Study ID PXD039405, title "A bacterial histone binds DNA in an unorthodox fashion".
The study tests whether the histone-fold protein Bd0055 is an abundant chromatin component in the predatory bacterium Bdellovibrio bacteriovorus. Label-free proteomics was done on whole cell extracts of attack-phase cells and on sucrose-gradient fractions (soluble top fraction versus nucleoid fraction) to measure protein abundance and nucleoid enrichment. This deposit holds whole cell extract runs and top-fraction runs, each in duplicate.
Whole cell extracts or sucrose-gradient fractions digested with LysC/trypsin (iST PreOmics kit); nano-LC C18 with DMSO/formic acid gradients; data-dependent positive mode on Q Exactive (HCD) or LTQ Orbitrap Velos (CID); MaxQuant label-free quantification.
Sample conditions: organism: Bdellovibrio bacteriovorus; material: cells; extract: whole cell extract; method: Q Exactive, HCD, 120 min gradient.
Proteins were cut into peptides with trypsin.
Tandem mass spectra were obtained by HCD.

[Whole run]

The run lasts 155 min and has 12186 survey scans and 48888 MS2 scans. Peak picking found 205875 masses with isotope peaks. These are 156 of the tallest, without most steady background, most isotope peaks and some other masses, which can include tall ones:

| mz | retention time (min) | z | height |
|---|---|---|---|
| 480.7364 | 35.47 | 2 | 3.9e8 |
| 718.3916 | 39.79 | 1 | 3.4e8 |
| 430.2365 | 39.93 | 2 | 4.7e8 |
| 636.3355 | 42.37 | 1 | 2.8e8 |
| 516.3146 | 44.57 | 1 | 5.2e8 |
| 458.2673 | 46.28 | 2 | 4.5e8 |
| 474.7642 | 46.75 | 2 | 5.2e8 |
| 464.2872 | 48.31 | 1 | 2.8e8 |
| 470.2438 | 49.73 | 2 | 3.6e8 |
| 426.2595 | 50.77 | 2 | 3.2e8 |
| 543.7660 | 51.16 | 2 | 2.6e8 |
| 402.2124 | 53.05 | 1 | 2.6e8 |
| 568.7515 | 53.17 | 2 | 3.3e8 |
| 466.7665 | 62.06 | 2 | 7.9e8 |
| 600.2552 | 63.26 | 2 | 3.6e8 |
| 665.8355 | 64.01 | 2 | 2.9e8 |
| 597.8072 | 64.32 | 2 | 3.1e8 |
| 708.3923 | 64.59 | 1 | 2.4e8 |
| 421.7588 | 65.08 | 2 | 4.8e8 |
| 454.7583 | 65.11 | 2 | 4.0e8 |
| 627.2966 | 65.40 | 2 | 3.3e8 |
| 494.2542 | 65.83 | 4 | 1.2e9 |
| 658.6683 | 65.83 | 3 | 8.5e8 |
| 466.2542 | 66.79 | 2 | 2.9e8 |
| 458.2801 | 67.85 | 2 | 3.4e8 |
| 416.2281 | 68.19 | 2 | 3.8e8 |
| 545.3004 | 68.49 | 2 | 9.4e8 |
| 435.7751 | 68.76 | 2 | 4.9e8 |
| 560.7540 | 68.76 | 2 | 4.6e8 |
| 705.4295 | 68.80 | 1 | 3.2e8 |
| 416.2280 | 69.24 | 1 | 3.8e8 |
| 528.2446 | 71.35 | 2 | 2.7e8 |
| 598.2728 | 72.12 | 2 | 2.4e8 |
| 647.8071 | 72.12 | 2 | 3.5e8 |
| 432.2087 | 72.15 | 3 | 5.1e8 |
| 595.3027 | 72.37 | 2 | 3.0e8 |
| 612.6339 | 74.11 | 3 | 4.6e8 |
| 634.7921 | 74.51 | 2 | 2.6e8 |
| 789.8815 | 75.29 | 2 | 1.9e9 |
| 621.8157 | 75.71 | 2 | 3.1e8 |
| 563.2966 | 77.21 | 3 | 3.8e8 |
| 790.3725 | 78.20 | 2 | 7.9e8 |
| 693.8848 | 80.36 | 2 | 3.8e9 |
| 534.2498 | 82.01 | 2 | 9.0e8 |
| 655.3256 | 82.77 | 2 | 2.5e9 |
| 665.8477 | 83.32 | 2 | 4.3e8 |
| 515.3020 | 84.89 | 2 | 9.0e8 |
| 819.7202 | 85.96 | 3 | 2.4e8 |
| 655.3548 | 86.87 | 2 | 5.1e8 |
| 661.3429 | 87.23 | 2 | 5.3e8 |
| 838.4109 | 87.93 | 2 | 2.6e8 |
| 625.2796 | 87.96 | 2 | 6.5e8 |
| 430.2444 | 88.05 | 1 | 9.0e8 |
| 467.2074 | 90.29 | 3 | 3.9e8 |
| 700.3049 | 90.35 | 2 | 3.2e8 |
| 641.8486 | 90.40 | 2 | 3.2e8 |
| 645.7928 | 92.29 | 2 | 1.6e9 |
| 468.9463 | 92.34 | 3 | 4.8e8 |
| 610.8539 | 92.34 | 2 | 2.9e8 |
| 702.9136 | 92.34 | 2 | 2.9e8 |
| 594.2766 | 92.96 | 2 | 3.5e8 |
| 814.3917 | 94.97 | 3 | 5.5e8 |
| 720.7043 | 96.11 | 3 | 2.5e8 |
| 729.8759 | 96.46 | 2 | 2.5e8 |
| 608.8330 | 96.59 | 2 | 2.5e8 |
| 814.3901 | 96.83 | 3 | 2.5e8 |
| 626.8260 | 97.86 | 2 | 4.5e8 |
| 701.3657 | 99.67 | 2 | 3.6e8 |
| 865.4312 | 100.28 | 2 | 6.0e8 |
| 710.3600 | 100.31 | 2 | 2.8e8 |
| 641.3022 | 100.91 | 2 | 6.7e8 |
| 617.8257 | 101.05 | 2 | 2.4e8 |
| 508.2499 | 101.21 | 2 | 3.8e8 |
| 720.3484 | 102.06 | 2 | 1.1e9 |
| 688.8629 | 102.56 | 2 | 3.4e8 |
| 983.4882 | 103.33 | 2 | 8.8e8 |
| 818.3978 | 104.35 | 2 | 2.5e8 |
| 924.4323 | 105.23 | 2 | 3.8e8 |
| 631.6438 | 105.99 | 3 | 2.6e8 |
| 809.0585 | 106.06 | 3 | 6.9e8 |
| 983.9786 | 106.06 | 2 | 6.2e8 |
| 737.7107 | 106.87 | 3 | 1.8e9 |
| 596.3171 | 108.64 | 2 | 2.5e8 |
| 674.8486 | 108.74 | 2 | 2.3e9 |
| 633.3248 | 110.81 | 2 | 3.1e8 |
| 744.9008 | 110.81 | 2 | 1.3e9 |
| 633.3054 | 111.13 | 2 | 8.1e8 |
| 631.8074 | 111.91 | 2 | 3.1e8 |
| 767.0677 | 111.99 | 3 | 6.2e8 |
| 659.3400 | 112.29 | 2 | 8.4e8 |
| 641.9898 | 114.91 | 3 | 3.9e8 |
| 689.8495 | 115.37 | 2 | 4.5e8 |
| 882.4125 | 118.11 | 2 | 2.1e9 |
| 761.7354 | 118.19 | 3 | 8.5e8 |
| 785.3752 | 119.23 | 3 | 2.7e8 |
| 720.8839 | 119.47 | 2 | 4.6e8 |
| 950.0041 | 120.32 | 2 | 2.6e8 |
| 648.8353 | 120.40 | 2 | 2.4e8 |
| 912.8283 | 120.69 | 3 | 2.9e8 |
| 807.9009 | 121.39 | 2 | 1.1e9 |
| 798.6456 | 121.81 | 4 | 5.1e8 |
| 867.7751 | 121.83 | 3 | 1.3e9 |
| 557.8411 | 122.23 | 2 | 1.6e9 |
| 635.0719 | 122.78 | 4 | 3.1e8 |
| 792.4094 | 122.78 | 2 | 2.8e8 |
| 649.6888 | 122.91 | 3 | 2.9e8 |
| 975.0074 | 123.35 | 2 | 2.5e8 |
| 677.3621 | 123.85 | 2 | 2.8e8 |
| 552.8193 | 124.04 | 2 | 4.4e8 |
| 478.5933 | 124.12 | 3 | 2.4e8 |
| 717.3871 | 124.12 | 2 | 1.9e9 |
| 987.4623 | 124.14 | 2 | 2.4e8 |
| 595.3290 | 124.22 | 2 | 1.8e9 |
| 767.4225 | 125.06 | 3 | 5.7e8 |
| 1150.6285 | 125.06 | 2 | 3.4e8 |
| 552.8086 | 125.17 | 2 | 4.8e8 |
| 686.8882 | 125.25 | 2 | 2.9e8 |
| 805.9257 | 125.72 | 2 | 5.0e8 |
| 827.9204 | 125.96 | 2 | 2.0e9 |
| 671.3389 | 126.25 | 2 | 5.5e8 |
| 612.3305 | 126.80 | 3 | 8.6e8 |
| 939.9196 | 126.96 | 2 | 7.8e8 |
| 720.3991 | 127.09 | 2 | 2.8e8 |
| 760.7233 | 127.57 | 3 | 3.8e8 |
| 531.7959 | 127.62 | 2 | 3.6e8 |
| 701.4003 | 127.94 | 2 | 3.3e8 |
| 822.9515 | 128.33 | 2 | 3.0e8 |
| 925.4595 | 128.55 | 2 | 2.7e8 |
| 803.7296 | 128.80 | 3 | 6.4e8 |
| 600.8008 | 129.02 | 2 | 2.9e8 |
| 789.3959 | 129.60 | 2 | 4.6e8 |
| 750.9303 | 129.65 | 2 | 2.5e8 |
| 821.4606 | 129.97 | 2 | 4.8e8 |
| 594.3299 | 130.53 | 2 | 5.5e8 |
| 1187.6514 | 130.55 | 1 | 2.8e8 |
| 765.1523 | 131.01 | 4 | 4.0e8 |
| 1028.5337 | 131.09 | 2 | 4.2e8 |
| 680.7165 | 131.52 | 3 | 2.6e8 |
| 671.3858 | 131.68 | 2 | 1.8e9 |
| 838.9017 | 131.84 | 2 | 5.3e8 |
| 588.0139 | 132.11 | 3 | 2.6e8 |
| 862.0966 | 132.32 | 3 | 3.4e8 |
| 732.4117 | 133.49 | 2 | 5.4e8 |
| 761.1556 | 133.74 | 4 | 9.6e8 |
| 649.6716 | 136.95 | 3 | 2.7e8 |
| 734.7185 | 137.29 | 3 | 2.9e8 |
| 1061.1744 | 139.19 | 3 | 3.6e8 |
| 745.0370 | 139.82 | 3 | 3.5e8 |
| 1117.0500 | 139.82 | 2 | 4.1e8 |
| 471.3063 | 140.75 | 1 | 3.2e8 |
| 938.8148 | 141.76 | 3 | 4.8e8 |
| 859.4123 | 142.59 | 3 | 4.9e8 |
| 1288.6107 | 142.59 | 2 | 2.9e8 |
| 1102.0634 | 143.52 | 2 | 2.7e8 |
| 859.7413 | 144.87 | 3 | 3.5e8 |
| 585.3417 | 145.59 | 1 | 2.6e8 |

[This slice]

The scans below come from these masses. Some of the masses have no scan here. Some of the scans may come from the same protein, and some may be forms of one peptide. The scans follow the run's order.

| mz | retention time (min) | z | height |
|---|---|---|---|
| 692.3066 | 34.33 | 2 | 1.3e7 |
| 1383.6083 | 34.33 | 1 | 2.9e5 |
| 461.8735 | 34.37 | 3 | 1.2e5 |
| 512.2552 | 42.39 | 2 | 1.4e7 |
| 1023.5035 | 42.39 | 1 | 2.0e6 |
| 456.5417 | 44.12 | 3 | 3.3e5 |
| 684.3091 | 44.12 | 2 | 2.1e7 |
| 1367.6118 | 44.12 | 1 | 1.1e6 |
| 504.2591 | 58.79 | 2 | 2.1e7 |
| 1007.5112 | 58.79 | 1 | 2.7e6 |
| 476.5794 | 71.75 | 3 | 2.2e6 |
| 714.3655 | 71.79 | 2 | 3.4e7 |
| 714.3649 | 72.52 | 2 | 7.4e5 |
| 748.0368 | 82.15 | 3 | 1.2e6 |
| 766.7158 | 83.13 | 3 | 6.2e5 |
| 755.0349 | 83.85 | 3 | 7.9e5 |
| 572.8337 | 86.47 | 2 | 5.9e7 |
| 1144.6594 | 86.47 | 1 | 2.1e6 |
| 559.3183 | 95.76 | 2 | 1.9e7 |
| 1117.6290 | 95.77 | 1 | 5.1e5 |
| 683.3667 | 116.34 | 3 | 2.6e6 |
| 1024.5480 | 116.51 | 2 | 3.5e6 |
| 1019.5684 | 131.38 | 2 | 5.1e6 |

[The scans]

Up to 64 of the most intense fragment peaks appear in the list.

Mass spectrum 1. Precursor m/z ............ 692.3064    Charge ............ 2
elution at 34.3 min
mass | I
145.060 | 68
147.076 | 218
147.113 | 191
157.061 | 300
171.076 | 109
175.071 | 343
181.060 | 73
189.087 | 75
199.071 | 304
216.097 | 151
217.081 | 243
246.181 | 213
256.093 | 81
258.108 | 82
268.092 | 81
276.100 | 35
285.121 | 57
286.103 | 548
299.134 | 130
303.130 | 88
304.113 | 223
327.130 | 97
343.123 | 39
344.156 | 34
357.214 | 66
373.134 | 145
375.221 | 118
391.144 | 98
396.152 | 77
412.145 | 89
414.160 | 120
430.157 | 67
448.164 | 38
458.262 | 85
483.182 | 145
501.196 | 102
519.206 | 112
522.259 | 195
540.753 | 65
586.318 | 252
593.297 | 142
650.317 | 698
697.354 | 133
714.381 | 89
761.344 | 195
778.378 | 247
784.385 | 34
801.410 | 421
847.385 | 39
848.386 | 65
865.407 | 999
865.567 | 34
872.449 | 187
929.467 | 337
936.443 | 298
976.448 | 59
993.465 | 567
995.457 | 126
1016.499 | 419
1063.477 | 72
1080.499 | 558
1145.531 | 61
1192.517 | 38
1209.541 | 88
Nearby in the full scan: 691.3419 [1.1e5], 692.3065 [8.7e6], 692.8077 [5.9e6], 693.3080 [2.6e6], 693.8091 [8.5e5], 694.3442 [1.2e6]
Explained peaks:
m/z 145.060: int SG
m/z 147.076: a2
m/z 147.113: y1
m/z 157.061: b2-H2O
m/z 175.071: b2
m/z 189.087: int SE-CO
m/z 199.071: int SE-H2O
m/z 216.097: int SQ
m/z 217.081: int SE
m/z 246.181: y2
m/z 276.100: int GAM[Oxidation]
m/z 286.103: b3-H2O
m/z 303.130: int SGAS
m/z 304.113: b3
m/z 344.156: int GASQ
m/z 357.214: y3-H2O
m/z 373.134: b4-H2O
m/z 375.221: y3
m/z 391.144: b4
m/z 430.157: b5-H2O
m/z 448.164: b5
m/z 458.262: y4-CH4SO
m/z 501.196: b6-H2O
m/z 519.206: b6
m/z 522.259: y4
m/z 540.753: y11++
m/z 586.318: y6-CH4SO
m/z 593.297: y5
m/z 650.317: y6
m/z 714.381: y7-CH4SO
m/z 761.344: y7-NH3
m/z 778.378: y7
m/z 801.410: y8-CH4SO
m/z 848.386: y8-NH3
m/z 865.407: y8
m/z 872.449: y9-CH4SO
m/z 929.467: y10-CH4SO
m/z 936.443: y9
m/z 976.448: y10-NH3
m/z 993.465: y10
m/z 1016.499: y11-CH4SO
m/z 1063.477: y11-NH3
m/z 1080.499: y11
m/z 1192.517: y12-NH3
m/z 1209.541: y12
Putative IDs:
#1 SSESGASQGAM[Oxidation]EVK, probability 99%

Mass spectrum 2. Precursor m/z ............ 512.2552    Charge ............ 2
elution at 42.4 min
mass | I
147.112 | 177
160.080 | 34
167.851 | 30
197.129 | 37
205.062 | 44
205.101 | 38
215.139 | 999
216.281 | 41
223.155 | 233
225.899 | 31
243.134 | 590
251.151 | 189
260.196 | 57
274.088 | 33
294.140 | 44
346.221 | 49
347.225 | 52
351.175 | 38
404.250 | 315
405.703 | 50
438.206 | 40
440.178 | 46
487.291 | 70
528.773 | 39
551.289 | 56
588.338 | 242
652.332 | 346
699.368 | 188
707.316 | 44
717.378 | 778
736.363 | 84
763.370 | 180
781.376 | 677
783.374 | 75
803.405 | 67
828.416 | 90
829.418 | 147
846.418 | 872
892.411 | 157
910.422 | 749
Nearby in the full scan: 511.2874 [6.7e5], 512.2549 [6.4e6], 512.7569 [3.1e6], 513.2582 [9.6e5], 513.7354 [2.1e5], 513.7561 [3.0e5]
Explained peaks:
m/z 147.112: y1
m/z 205.062: int M[Oxidation]G
m/z 215.139: a2
m/z 243.134: b2
m/z 260.196: y2
m/z 347.225: y3
m/z 404.250: y4
m/z 551.289: y5
m/z 588.338: y6-CH4SO
m/z 652.332: y6
m/z 717.378: y7-CH4SO
m/z 763.370: y7-H2O
m/z 781.376: y7
m/z 846.418: y8-CH4SO
m/z 892.411: y8-H2O
m/z 910.422: y8
Putative IDs:
#1 IEETM[Oxidation]GSIK, probability 99%

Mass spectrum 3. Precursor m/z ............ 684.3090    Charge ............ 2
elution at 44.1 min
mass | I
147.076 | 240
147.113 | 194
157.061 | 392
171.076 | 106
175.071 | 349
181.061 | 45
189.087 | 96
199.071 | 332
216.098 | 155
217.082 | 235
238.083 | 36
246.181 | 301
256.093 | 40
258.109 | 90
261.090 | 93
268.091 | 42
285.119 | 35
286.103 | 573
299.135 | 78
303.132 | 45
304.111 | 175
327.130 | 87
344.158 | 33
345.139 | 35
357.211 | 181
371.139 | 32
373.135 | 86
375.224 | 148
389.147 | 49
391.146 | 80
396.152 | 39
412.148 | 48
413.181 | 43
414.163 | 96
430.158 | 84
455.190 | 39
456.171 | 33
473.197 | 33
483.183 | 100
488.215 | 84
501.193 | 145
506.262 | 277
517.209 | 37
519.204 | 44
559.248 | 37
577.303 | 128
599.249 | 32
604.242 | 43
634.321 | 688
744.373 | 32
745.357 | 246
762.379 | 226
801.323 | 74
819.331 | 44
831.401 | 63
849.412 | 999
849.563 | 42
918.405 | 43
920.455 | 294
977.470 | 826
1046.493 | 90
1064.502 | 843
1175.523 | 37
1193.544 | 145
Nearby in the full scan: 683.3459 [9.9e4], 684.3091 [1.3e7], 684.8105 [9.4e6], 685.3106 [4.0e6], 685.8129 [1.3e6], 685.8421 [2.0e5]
Relative to scan 1, the neutral mass is about 15.99 Da lighter. Shared peaks include scan 1's b2, b3, b4, b6, y1, y2 and y3. Shifted by that mass: that scan's y4 to 506.262, y5 to 577.303, y6 to 634.321, y7 to 762.379, y8 to 849.412.
Explained peaks:
m/z 147.076: a2
m/z 147.113: y1
m/z 157.061: b2-H2O
m/z 175.071: b2
m/z 189.087: int SE-CO
m/z 199.071: int SE-H2O
m/z 216.098: int SQ
m/z 217.082: int SE
m/z 246.181: y2
m/z 261.090: int ME
m/z 286.103: b3-H2O
m/z 303.132: int SGAS
m/z 304.111: b3
m/z 344.158: int GASQ
m/z 345.139: int ESGA
m/z 357.211: y3-H2O
m/z 373.135: b4-H2O
m/z 375.224: y3
m/z 389.147: int GAME
m/z 391.146: b4
m/z 430.158: b5-H2O
m/z 501.193: b6-H2O
m/z 506.262: y4
m/z 519.204: b6
m/z 577.303: y5
m/z 634.321: y6
m/z 744.373: y7-H2O
m/z 745.357: y7-NH3
m/z 762.379: y7
m/z 831.401: y8-H2O
m/z 849.412: y8
m/z 920.455: y9
m/z 977.470: y10
m/z 1046.493: y11-H2O
m/z 1064.502: y11
m/z 1193.544: y12
Putative IDs:
#1 SSESGASQGAMEVK, probability 99%

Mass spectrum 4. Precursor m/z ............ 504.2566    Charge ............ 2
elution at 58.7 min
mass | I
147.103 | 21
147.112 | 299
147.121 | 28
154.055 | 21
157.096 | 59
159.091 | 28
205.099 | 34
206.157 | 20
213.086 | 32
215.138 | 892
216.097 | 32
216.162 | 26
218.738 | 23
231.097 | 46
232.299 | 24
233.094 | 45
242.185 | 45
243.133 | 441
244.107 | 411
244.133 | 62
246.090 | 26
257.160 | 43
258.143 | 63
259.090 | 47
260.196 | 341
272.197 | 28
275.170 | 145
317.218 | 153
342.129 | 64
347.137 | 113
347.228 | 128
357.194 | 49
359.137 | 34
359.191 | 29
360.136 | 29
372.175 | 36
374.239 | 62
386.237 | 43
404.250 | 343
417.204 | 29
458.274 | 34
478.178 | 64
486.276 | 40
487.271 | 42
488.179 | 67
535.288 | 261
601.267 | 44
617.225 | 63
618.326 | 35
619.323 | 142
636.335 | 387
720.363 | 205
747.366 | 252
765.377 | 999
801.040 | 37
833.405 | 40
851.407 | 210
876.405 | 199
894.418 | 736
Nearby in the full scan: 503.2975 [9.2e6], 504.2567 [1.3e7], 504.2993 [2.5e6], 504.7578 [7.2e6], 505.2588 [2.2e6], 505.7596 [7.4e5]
Compared with scan 2, the neutral mass is about 16.00 Da lighter. Recurring here: that scan's b2, y1, y2, y3 and y4. Shifted by that mass: scan 2's y5 to 535.288, y6 to 636.335, y7 to 765.377, y8 to 894.418.
Explained peaks:
m/z 147.112: y1
m/z 205.099: int TM-CO
m/z 213.086: int ET-H2O
m/z 215.138: a2
m/z 231.097: int ET
m/z 233.094: int TM
m/z 242.185: y2-H2O
m/z 243.133: b2
m/z 258.143: int GSI
m/z 259.090: int EE
m/z 260.196: y2
m/z 342.129: int EET-H2O
m/z 347.228: y3
m/z 360.136: int EET
m/z 372.175: b3
m/z 386.237: y4-H2O
m/z 404.250: y4
m/z 535.288: y5
m/z 618.326: y6-H2O
m/z 636.335: y6
m/z 747.366: y7-H2O
m/z 765.377: y7
m/z 876.405: y8-H2O
m/z 894.418: y8
Putative IDs:
#1 IEETMGSIK, probability 99%

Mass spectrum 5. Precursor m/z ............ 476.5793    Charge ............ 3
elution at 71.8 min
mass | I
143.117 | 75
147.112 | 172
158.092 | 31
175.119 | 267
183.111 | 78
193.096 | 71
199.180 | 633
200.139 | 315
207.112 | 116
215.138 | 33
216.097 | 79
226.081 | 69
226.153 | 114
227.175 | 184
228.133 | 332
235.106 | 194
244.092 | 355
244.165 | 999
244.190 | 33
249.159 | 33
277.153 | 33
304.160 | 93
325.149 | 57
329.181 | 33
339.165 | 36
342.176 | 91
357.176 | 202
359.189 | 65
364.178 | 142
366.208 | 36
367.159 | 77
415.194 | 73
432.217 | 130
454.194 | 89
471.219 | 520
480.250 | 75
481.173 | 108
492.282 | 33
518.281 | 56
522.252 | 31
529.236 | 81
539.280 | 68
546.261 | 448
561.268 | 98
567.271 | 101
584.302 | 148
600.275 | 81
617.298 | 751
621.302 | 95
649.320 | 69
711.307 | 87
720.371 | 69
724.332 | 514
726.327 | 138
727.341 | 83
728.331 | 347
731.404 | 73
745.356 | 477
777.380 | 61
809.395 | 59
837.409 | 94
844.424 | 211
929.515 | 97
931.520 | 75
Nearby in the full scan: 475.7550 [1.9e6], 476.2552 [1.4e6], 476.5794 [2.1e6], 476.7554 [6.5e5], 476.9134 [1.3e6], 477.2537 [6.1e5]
Explained peaks:
m/z 158.092: y1-NH3
m/z 175.119: y1
m/z 200.139: a2
m/z 216.097: int NE-CO
m/z 226.081: int NE-H2O
m/z 228.133: b2
m/z 244.092: int NE
m/z 304.160: y2
m/z 325.149: b3-NH3
m/z 339.165: int LNE-H2O
m/z 342.176: b3
m/z 357.176: int LNE
m/z 364.178: y6-H2O++
m/z 415.194: y3-NH3
m/z 432.217: y3
m/z 454.194: b4-NH3
m/z 471.219: b4
m/z 529.236: y4-NH3
m/z 546.261: y4
m/z 567.271: b5-NH3
m/z 584.302: b5
m/z 600.275: y5-NH3
m/z 617.298: y5
m/z 727.341: y6-H2O
m/z 728.331: y6-NH3
m/z 745.356: y6
m/z 844.424: y7
Putative IDs:
#1 NLNEIVQANQER, probability 99%

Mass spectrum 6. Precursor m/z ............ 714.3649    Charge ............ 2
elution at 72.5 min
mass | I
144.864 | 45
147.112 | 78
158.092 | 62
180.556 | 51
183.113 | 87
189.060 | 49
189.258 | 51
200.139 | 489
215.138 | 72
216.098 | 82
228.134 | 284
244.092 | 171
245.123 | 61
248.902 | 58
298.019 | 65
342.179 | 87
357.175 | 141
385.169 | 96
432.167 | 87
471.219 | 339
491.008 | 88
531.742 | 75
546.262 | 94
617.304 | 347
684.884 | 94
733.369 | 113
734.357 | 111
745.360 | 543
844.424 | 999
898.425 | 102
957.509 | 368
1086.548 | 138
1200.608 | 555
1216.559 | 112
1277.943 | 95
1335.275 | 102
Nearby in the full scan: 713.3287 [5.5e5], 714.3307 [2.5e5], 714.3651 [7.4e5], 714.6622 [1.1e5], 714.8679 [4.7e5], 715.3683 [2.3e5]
Same neutral mass as scan 5, at another charge. The peaks in common include that scan's b2, b3, b4, y4, y5, y6 and y7.
Explained peaks:
m/z 158.092: y1-NH3
m/z 200.139: a2
m/z 216.098: int NE-CO
m/z 228.134: b2
m/z 244.092: int NE
m/z 342.179: b3
m/z 357.175: int LNE
m/z 471.219: b4
m/z 546.262: y4
m/z 617.304: y5
m/z 745.360: y6
m/z 844.424: y7
m/z 957.509: y8
m/z 1086.548: y9
m/z 1200.608: y10
Putative IDs:
#1 NLNEIVQANQER, probability 99%

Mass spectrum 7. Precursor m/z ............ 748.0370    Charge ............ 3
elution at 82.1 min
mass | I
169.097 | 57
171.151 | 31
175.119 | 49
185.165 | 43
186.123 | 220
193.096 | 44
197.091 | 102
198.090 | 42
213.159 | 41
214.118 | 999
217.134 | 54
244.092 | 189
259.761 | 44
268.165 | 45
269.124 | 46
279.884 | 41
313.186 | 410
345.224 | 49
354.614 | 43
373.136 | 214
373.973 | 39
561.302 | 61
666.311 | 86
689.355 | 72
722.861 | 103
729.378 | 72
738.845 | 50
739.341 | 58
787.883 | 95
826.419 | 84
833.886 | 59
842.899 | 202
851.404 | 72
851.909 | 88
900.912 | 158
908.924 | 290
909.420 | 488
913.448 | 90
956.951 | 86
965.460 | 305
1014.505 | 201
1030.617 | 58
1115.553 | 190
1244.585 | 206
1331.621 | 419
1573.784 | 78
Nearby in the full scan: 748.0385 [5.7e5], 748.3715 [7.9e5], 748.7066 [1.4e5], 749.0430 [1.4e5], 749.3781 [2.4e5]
Explained peaks:
m/z 175.119: y1
m/z 185.165: int VL-CO
m/z 186.123: a2
m/z 197.091: b2-NH3
m/z 213.159: int VL
m/z 214.118: b2
m/z 244.092: int N[Deamidated]Q
m/z 313.186: b3
m/z 345.224: y3
m/z 373.136: int N[Deamidated]QE
m/z 561.302: y5
m/z 666.311: y12++
m/z 689.355: y6
m/z 722.861: y13++
m/z 826.419: y7
m/z 842.899: y15-NH3++
m/z 851.404: y15++
m/z 851.909: y15++ M+1
m/z 908.924: y16++
m/z 909.420: y16++ M+1
m/z 913.448: y8
m/z 956.951: y17-NH3++
m/z 965.460: y17++
m/z 1014.505: y9
m/z 1115.553: y10
m/z 1244.585: y11
m/z 1331.621: y12
Putative IDs:
#1 VNVLN[Deamidated]QEISETTSHQSEGIR, probability 90%
#2 VNVLNQ[Deamidated]EISETTSHQSEGIR, probability 5%
The doubt is over which residue is modified.

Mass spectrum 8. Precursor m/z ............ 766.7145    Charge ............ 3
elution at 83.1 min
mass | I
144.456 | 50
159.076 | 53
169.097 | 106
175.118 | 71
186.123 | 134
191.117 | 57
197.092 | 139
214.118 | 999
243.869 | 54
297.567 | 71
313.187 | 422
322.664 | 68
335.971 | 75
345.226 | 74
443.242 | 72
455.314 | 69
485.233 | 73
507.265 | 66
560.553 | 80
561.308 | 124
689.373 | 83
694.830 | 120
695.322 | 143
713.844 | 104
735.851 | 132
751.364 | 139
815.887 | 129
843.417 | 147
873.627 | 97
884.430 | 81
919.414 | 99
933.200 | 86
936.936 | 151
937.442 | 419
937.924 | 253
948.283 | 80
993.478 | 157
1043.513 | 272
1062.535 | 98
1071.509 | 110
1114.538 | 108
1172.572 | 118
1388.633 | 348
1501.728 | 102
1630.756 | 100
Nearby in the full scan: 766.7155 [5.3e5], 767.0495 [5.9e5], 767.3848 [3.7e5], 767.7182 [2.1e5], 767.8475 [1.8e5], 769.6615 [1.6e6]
Relative to scan 7, this peptide measures about 56.03 Da heavier. Shared peaks include that scan's b2, b3, y1, y3 and y5. Moved by the same mass, divided by the ion's charge: that scan's y16++ to 936.936, y17++ to 993.478.
Explained peaks:
m/z 175.118: y1
m/z 186.123: a2
m/z 197.092: b2-NH3
m/z 214.118: b2
m/z 313.187: b3
m/z 345.226: y3
m/z 485.233: int LNQE
m/z 561.308: y5
m/z 694.830: y12++
m/z 751.364: y13++
m/z 815.887: y14++
m/z 936.936: y16++
m/z 993.478: y17++
m/z 1062.535: b19++
m/z 1071.509: y9
m/z 1172.572: y10
m/z 1388.633: y12
m/z 1501.728: y13
m/z 1630.756: y14
Putative IDs:
#1 VNVLNQEISETTSH[Carbamidomethyl]QSEGIR, probability 70%

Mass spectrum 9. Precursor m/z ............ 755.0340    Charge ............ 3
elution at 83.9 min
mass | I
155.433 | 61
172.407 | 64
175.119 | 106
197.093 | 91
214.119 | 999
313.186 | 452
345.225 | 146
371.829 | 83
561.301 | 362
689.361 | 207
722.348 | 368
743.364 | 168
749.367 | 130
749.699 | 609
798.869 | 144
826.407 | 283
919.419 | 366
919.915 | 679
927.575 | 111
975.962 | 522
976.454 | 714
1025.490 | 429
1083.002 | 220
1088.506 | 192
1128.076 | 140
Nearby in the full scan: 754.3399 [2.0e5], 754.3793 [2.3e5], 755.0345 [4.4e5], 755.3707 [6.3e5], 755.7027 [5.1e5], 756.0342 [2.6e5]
Explained peaks:
m/z 175.119: y1
m/z 197.093: b2-NH3
m/z 214.119: b2
m/z 313.186: b3
m/z 345.225: y3
m/z 561.301: y5
m/z 689.361: y6
m/z 749.367: parent-NH3+++
m/z 826.407: y7
m/z 919.419: y16++
m/z 919.915: y16++ M+1
m/z 975.962: y17++
m/z 1025.490: y18++
Putative IDs:
#1 VNVLNQEISETTSHQSEGIR, carrying a sodium ion in place of a proton (+21.982 Da) at an undetermined site, probability 40%

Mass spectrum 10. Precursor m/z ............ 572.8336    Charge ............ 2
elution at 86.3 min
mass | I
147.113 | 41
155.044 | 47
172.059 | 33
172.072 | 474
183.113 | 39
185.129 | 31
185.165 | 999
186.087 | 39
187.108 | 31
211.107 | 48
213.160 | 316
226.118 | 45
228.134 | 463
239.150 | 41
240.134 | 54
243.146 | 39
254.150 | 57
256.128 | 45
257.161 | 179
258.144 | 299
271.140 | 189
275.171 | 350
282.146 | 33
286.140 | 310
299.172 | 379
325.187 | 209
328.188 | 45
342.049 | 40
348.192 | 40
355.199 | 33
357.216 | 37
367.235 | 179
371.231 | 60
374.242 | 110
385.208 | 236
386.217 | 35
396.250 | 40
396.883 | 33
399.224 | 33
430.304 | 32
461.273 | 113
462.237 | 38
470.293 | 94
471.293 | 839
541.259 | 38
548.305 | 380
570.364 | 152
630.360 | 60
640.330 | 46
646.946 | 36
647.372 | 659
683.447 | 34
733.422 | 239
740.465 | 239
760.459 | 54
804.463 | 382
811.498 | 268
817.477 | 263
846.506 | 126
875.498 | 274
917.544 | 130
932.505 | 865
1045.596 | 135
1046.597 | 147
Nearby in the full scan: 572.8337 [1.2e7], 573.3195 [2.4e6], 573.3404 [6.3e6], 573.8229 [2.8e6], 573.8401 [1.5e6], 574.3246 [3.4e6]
Explained peaks:
m/z 147.113: y1
m/z 185.165: a2
m/z 187.108: int VS
m/z 213.160: b2
m/z 228.134: int VQ
m/z 257.161: y2-H2O
m/z 258.144: y2-NH3
m/z 275.171: y2
m/z 286.140: int LDG
m/z 328.188: b3
m/z 357.216: y3-NH3
m/z 374.242: y3
m/z 385.208: b4
m/z 399.224: int LDGI
m/z 461.273: y4
m/z 548.305: y5
m/z 647.372: y6
m/z 760.459: y7
m/z 817.477: y8
m/z 932.505: y9
m/z 1045.596: y10
m/z 1046.597: y10 M+1
Putative IDs:
#1 VLDGIVSSVQK, probability 99%
Likely interfering peptide: GNVAGVAM[Oxidation]GLIK, 2+, precursor 573.32. Ions: b2 172.072, b3 271.140, y4 430.304, y8 804.463, y9 875.498

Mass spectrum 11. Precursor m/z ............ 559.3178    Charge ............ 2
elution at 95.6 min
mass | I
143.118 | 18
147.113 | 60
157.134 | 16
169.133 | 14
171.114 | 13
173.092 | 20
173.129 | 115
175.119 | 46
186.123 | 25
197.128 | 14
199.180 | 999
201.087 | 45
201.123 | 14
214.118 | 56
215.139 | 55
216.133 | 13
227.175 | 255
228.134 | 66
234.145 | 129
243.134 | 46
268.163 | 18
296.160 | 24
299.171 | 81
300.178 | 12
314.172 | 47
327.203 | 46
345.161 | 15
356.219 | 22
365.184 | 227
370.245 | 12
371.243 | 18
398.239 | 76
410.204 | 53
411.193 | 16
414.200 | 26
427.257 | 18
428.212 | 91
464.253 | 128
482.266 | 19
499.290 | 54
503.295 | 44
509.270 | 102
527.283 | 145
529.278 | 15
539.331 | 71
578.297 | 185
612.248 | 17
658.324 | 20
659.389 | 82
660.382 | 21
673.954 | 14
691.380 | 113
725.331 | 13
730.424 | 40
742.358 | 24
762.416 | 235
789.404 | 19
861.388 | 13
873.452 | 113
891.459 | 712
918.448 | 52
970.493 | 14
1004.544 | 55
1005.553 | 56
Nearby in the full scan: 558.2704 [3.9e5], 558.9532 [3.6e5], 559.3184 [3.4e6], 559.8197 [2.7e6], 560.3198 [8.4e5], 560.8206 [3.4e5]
Explained peaks:
m/z 147.113: y1
m/z 173.092: int EA-CO
m/z 186.123: int NV-CO
m/z 199.180: a2
m/z 201.087: int EA
m/z 214.118: int NV
m/z 215.139: int IE-CO
m/z 216.133: y2-H2O
m/z 227.175: b2
m/z 228.134: int IN
m/z 234.145: y2
m/z 243.134: int IE
m/z 296.160: int IEA-H2O
m/z 299.171: int AIN
m/z 314.172: int IEA
m/z 327.203: int INV
m/z 345.161: int NVM
m/z 356.219: b3
m/z 365.184: y3
m/z 398.239: int AINV
m/z 427.257: b4
m/z 428.212: int EAIN
m/z 464.253: y4
m/z 578.297: y5
m/z 691.380: y6
m/z 762.416: y7
m/z 873.452: y8-H2O
m/z 891.459: y8
m/z 1004.544: y9
m/z 1005.553: y9 M+1
Putative IDs:
#1 LIEAINVMSK, probability 99%

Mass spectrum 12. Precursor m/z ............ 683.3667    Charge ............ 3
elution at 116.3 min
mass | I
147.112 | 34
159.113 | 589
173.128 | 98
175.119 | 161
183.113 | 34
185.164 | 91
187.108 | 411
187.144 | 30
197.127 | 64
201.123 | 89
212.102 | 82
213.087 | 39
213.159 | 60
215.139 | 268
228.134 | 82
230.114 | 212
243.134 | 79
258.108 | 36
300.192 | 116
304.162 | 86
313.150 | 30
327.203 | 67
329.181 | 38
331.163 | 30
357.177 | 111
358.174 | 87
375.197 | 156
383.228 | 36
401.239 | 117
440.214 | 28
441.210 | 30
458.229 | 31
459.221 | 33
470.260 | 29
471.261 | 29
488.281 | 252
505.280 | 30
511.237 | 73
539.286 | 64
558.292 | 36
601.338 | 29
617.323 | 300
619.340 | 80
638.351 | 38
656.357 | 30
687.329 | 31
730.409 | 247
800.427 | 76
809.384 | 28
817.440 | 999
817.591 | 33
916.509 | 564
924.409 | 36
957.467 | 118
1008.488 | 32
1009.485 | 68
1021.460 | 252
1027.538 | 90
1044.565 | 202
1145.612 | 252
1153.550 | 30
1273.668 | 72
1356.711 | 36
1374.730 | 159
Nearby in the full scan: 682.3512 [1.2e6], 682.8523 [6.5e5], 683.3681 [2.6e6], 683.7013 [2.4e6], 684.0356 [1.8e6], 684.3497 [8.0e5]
Explained peaks:
m/z 159.113: a2
m/z 173.128: int VT-CO
m/z 175.119: y1
m/z 183.113: int VT-H2O
m/z 185.164: int VI-CO
m/z 187.108: b2
m/z 187.144: int IT-CO
m/z 197.127: int IT-H2O
m/z 201.123: int VT
m/z 212.102: int TQ-H2O
m/z 213.159: int VI
m/z 215.139: int IT
m/z 228.134: int QV
m/z 230.114: int TQ
m/z 243.134: int LE
m/z 300.192: b3
m/z 304.162: y2
m/z 313.150: int TQT-H2O
m/z 329.181: int VTQ
m/z 331.163: int TQT
m/z 358.174: y3-NH3
m/z 375.197: y3
m/z 383.228: b4-H2O
m/z 401.239: b4
m/z 459.221: int TQTQ
m/z 470.260: b5-H2O
m/z 471.261: y4-NH3
m/z 617.323: y5
m/z 656.357: b7-H2O
m/z 730.409: y6
m/z 817.440: y7
m/z 916.509: y8
m/z 1027.538: y9-NH3
m/z 1044.565: y9
m/z 1145.612: y10
m/z 1273.668: y11
m/z 1356.711: y12-H2O
m/z 1374.730: y12
Putative IDs:
#1 SVITSSVTQTQVSLELAER, probability 99%

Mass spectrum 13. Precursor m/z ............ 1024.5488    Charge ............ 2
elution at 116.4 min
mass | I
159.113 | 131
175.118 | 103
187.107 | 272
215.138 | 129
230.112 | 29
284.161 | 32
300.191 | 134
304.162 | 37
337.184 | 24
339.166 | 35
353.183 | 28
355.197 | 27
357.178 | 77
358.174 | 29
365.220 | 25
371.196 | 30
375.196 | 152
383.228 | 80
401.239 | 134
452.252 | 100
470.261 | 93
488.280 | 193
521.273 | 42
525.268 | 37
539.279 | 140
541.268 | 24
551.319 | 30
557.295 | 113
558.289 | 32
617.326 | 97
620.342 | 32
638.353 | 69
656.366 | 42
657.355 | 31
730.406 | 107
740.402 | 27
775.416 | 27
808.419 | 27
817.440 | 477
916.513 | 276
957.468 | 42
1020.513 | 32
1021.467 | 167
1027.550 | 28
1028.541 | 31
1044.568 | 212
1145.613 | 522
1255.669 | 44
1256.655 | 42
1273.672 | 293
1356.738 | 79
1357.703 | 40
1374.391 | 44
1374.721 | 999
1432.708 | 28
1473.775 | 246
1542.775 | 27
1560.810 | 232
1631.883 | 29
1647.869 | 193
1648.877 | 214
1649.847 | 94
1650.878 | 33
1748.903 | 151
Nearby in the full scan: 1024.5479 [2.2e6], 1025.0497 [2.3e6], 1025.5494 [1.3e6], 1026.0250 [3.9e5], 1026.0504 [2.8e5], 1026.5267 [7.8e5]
Same neutral mass as scan 12, in a different charge state and at about the same time. The peaks in common include that scan's y5, y6, y7, y8, y9, y10, y11 and y12.
Explained peaks:
m/z 159.113: a2
m/z 175.118: y1
m/z 187.107: b2
m/z 215.138: int IT
m/z 230.112: int TQ
m/z 300.191: b3
m/z 304.162: y2
m/z 358.174: y3-NH3
m/z 375.196: y3
m/z 383.228: b4-H2O
m/z 401.239: b4
m/z 470.261: b5-H2O
m/z 557.295: b6-H2O
m/z 617.326: y5
m/z 656.366: b7-H2O
m/z 730.406: y6
m/z 775.416: b8
m/z 817.440: y7
m/z 916.513: y8
m/z 1027.550: y9-NH3
m/z 1044.568: y9
m/z 1145.613: y10
m/z 1255.669: y11-H2O
m/z 1256.655: y11-NH3
m/z 1273.672: y11
m/z 1357.703: y12-NH3
m/z 1374.721: y12
m/z 1473.775: y13
m/z 1560.810: b15
m/z 1647.869: y15
m/z 1648.877: y15 M+1
m/z 1748.903: y16
Putative IDs:
#1 SVITSSVTQTQVSLELAER, probability 99%

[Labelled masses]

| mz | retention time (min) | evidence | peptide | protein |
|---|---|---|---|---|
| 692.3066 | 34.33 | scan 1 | SSESGASQGAM[Oxidation]EVK | Methyl-accepting chemotaxis protein (Q6MIQ9) |
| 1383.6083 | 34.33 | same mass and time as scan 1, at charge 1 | SSESGASQGAM[Oxidation]EVK | Methyl-accepting chemotaxis protein (Q6MIQ9) |
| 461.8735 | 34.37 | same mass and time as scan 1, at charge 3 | SSESGASQGAM[Oxidation]EVK | Methyl-accepting chemotaxis protein (Q6MIQ9) |
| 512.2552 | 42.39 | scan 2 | IEETM[Oxidation]GSIK | Methyl-accepting chemotaxis protein (Q6MIQ9) |
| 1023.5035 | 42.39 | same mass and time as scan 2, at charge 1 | IEETM[Oxidation]GSIK | Methyl-accepting chemotaxis protein (Q6MIQ9) |
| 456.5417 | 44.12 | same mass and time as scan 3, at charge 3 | SSESGASQGAMEVK | Methyl-accepting chemotaxis protein (Q6MIQ9) |
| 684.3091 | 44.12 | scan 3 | SSESGASQGAMEVK | Methyl-accepting chemotaxis protein (Q6MIQ9) |
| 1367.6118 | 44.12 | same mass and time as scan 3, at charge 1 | SSESGASQGAMEVK | Methyl-accepting chemotaxis protein (Q6MIQ9) |
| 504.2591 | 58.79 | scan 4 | IEETMGSIK | Methyl-accepting chemotaxis protein (Q6MIQ9) |
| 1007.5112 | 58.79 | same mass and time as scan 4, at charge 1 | IEETMGSIK | Methyl-accepting chemotaxis protein (Q6MIQ9) |
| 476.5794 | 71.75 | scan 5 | NLNEIVQANQER | Methyl-accepting chemotaxis protein (Q6MIQ9) |
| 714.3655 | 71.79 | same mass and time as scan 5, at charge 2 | NLNEIVQANQER | Methyl-accepting chemotaxis protein (Q6MIQ9) |
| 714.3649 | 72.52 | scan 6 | NLNEIVQANQER | Methyl-accepting chemotaxis protein (Q6MIQ9) |
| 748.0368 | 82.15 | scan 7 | VNVLN[Deamidated]QEISETTSHQSEGIR (site uncertain) | Methyl-accepting chemotaxis protein (Q6MIQ9) |
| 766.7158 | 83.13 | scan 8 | VNVLNQEISETTSH[Carbamidomethyl]QSEGIR (uncertain) | Methyl-accepting chemotaxis protein (Q6MIQ9), if the peptide is right |
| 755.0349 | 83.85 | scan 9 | VNVLNQEISETTSHQSEGIR + a sodium ion in place of a proton (+21.982 Da) (site open) (only a guess) | Methyl-accepting chemotaxis protein (Q6MIQ9), if the peptide is right |
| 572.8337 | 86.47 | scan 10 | VLDGIVSSVQK | Methyl-accepting chemotaxis protein (Q6MIQ9) |
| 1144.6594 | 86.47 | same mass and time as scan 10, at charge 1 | VLDGIVSSVQK | Methyl-accepting chemotaxis protein (Q6MIQ9) |
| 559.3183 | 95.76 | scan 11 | LIEAINVMSK | Methyl-accepting chemotaxis protein (Q6MIQ9) |
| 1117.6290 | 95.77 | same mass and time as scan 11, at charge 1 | LIEAINVMSK | Methyl-accepting chemotaxis protein (Q6MIQ9) |
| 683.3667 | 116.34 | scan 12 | SVITSSVTQTQVSLELAER | Methyl-accepting chemotaxis protein (Q6MIQ9) |
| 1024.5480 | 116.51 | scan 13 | SVITSSVTQTQVSLELAER | Methyl-accepting chemotaxis protein (Q6MIQ9) |
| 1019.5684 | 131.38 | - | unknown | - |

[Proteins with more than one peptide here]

- Scans 1, 2, 3, 4, 5, 6, 7, 10, 11, 12 and 13: 7 peptides of Methyl-accepting chemotaxis protein (Bd3092, Q6MIQ9). These scans cover residues 262-282, 292-305, 307-316, 379-397 and 401-431 of its 484 residues. Scans 8 and 9 may belong here too.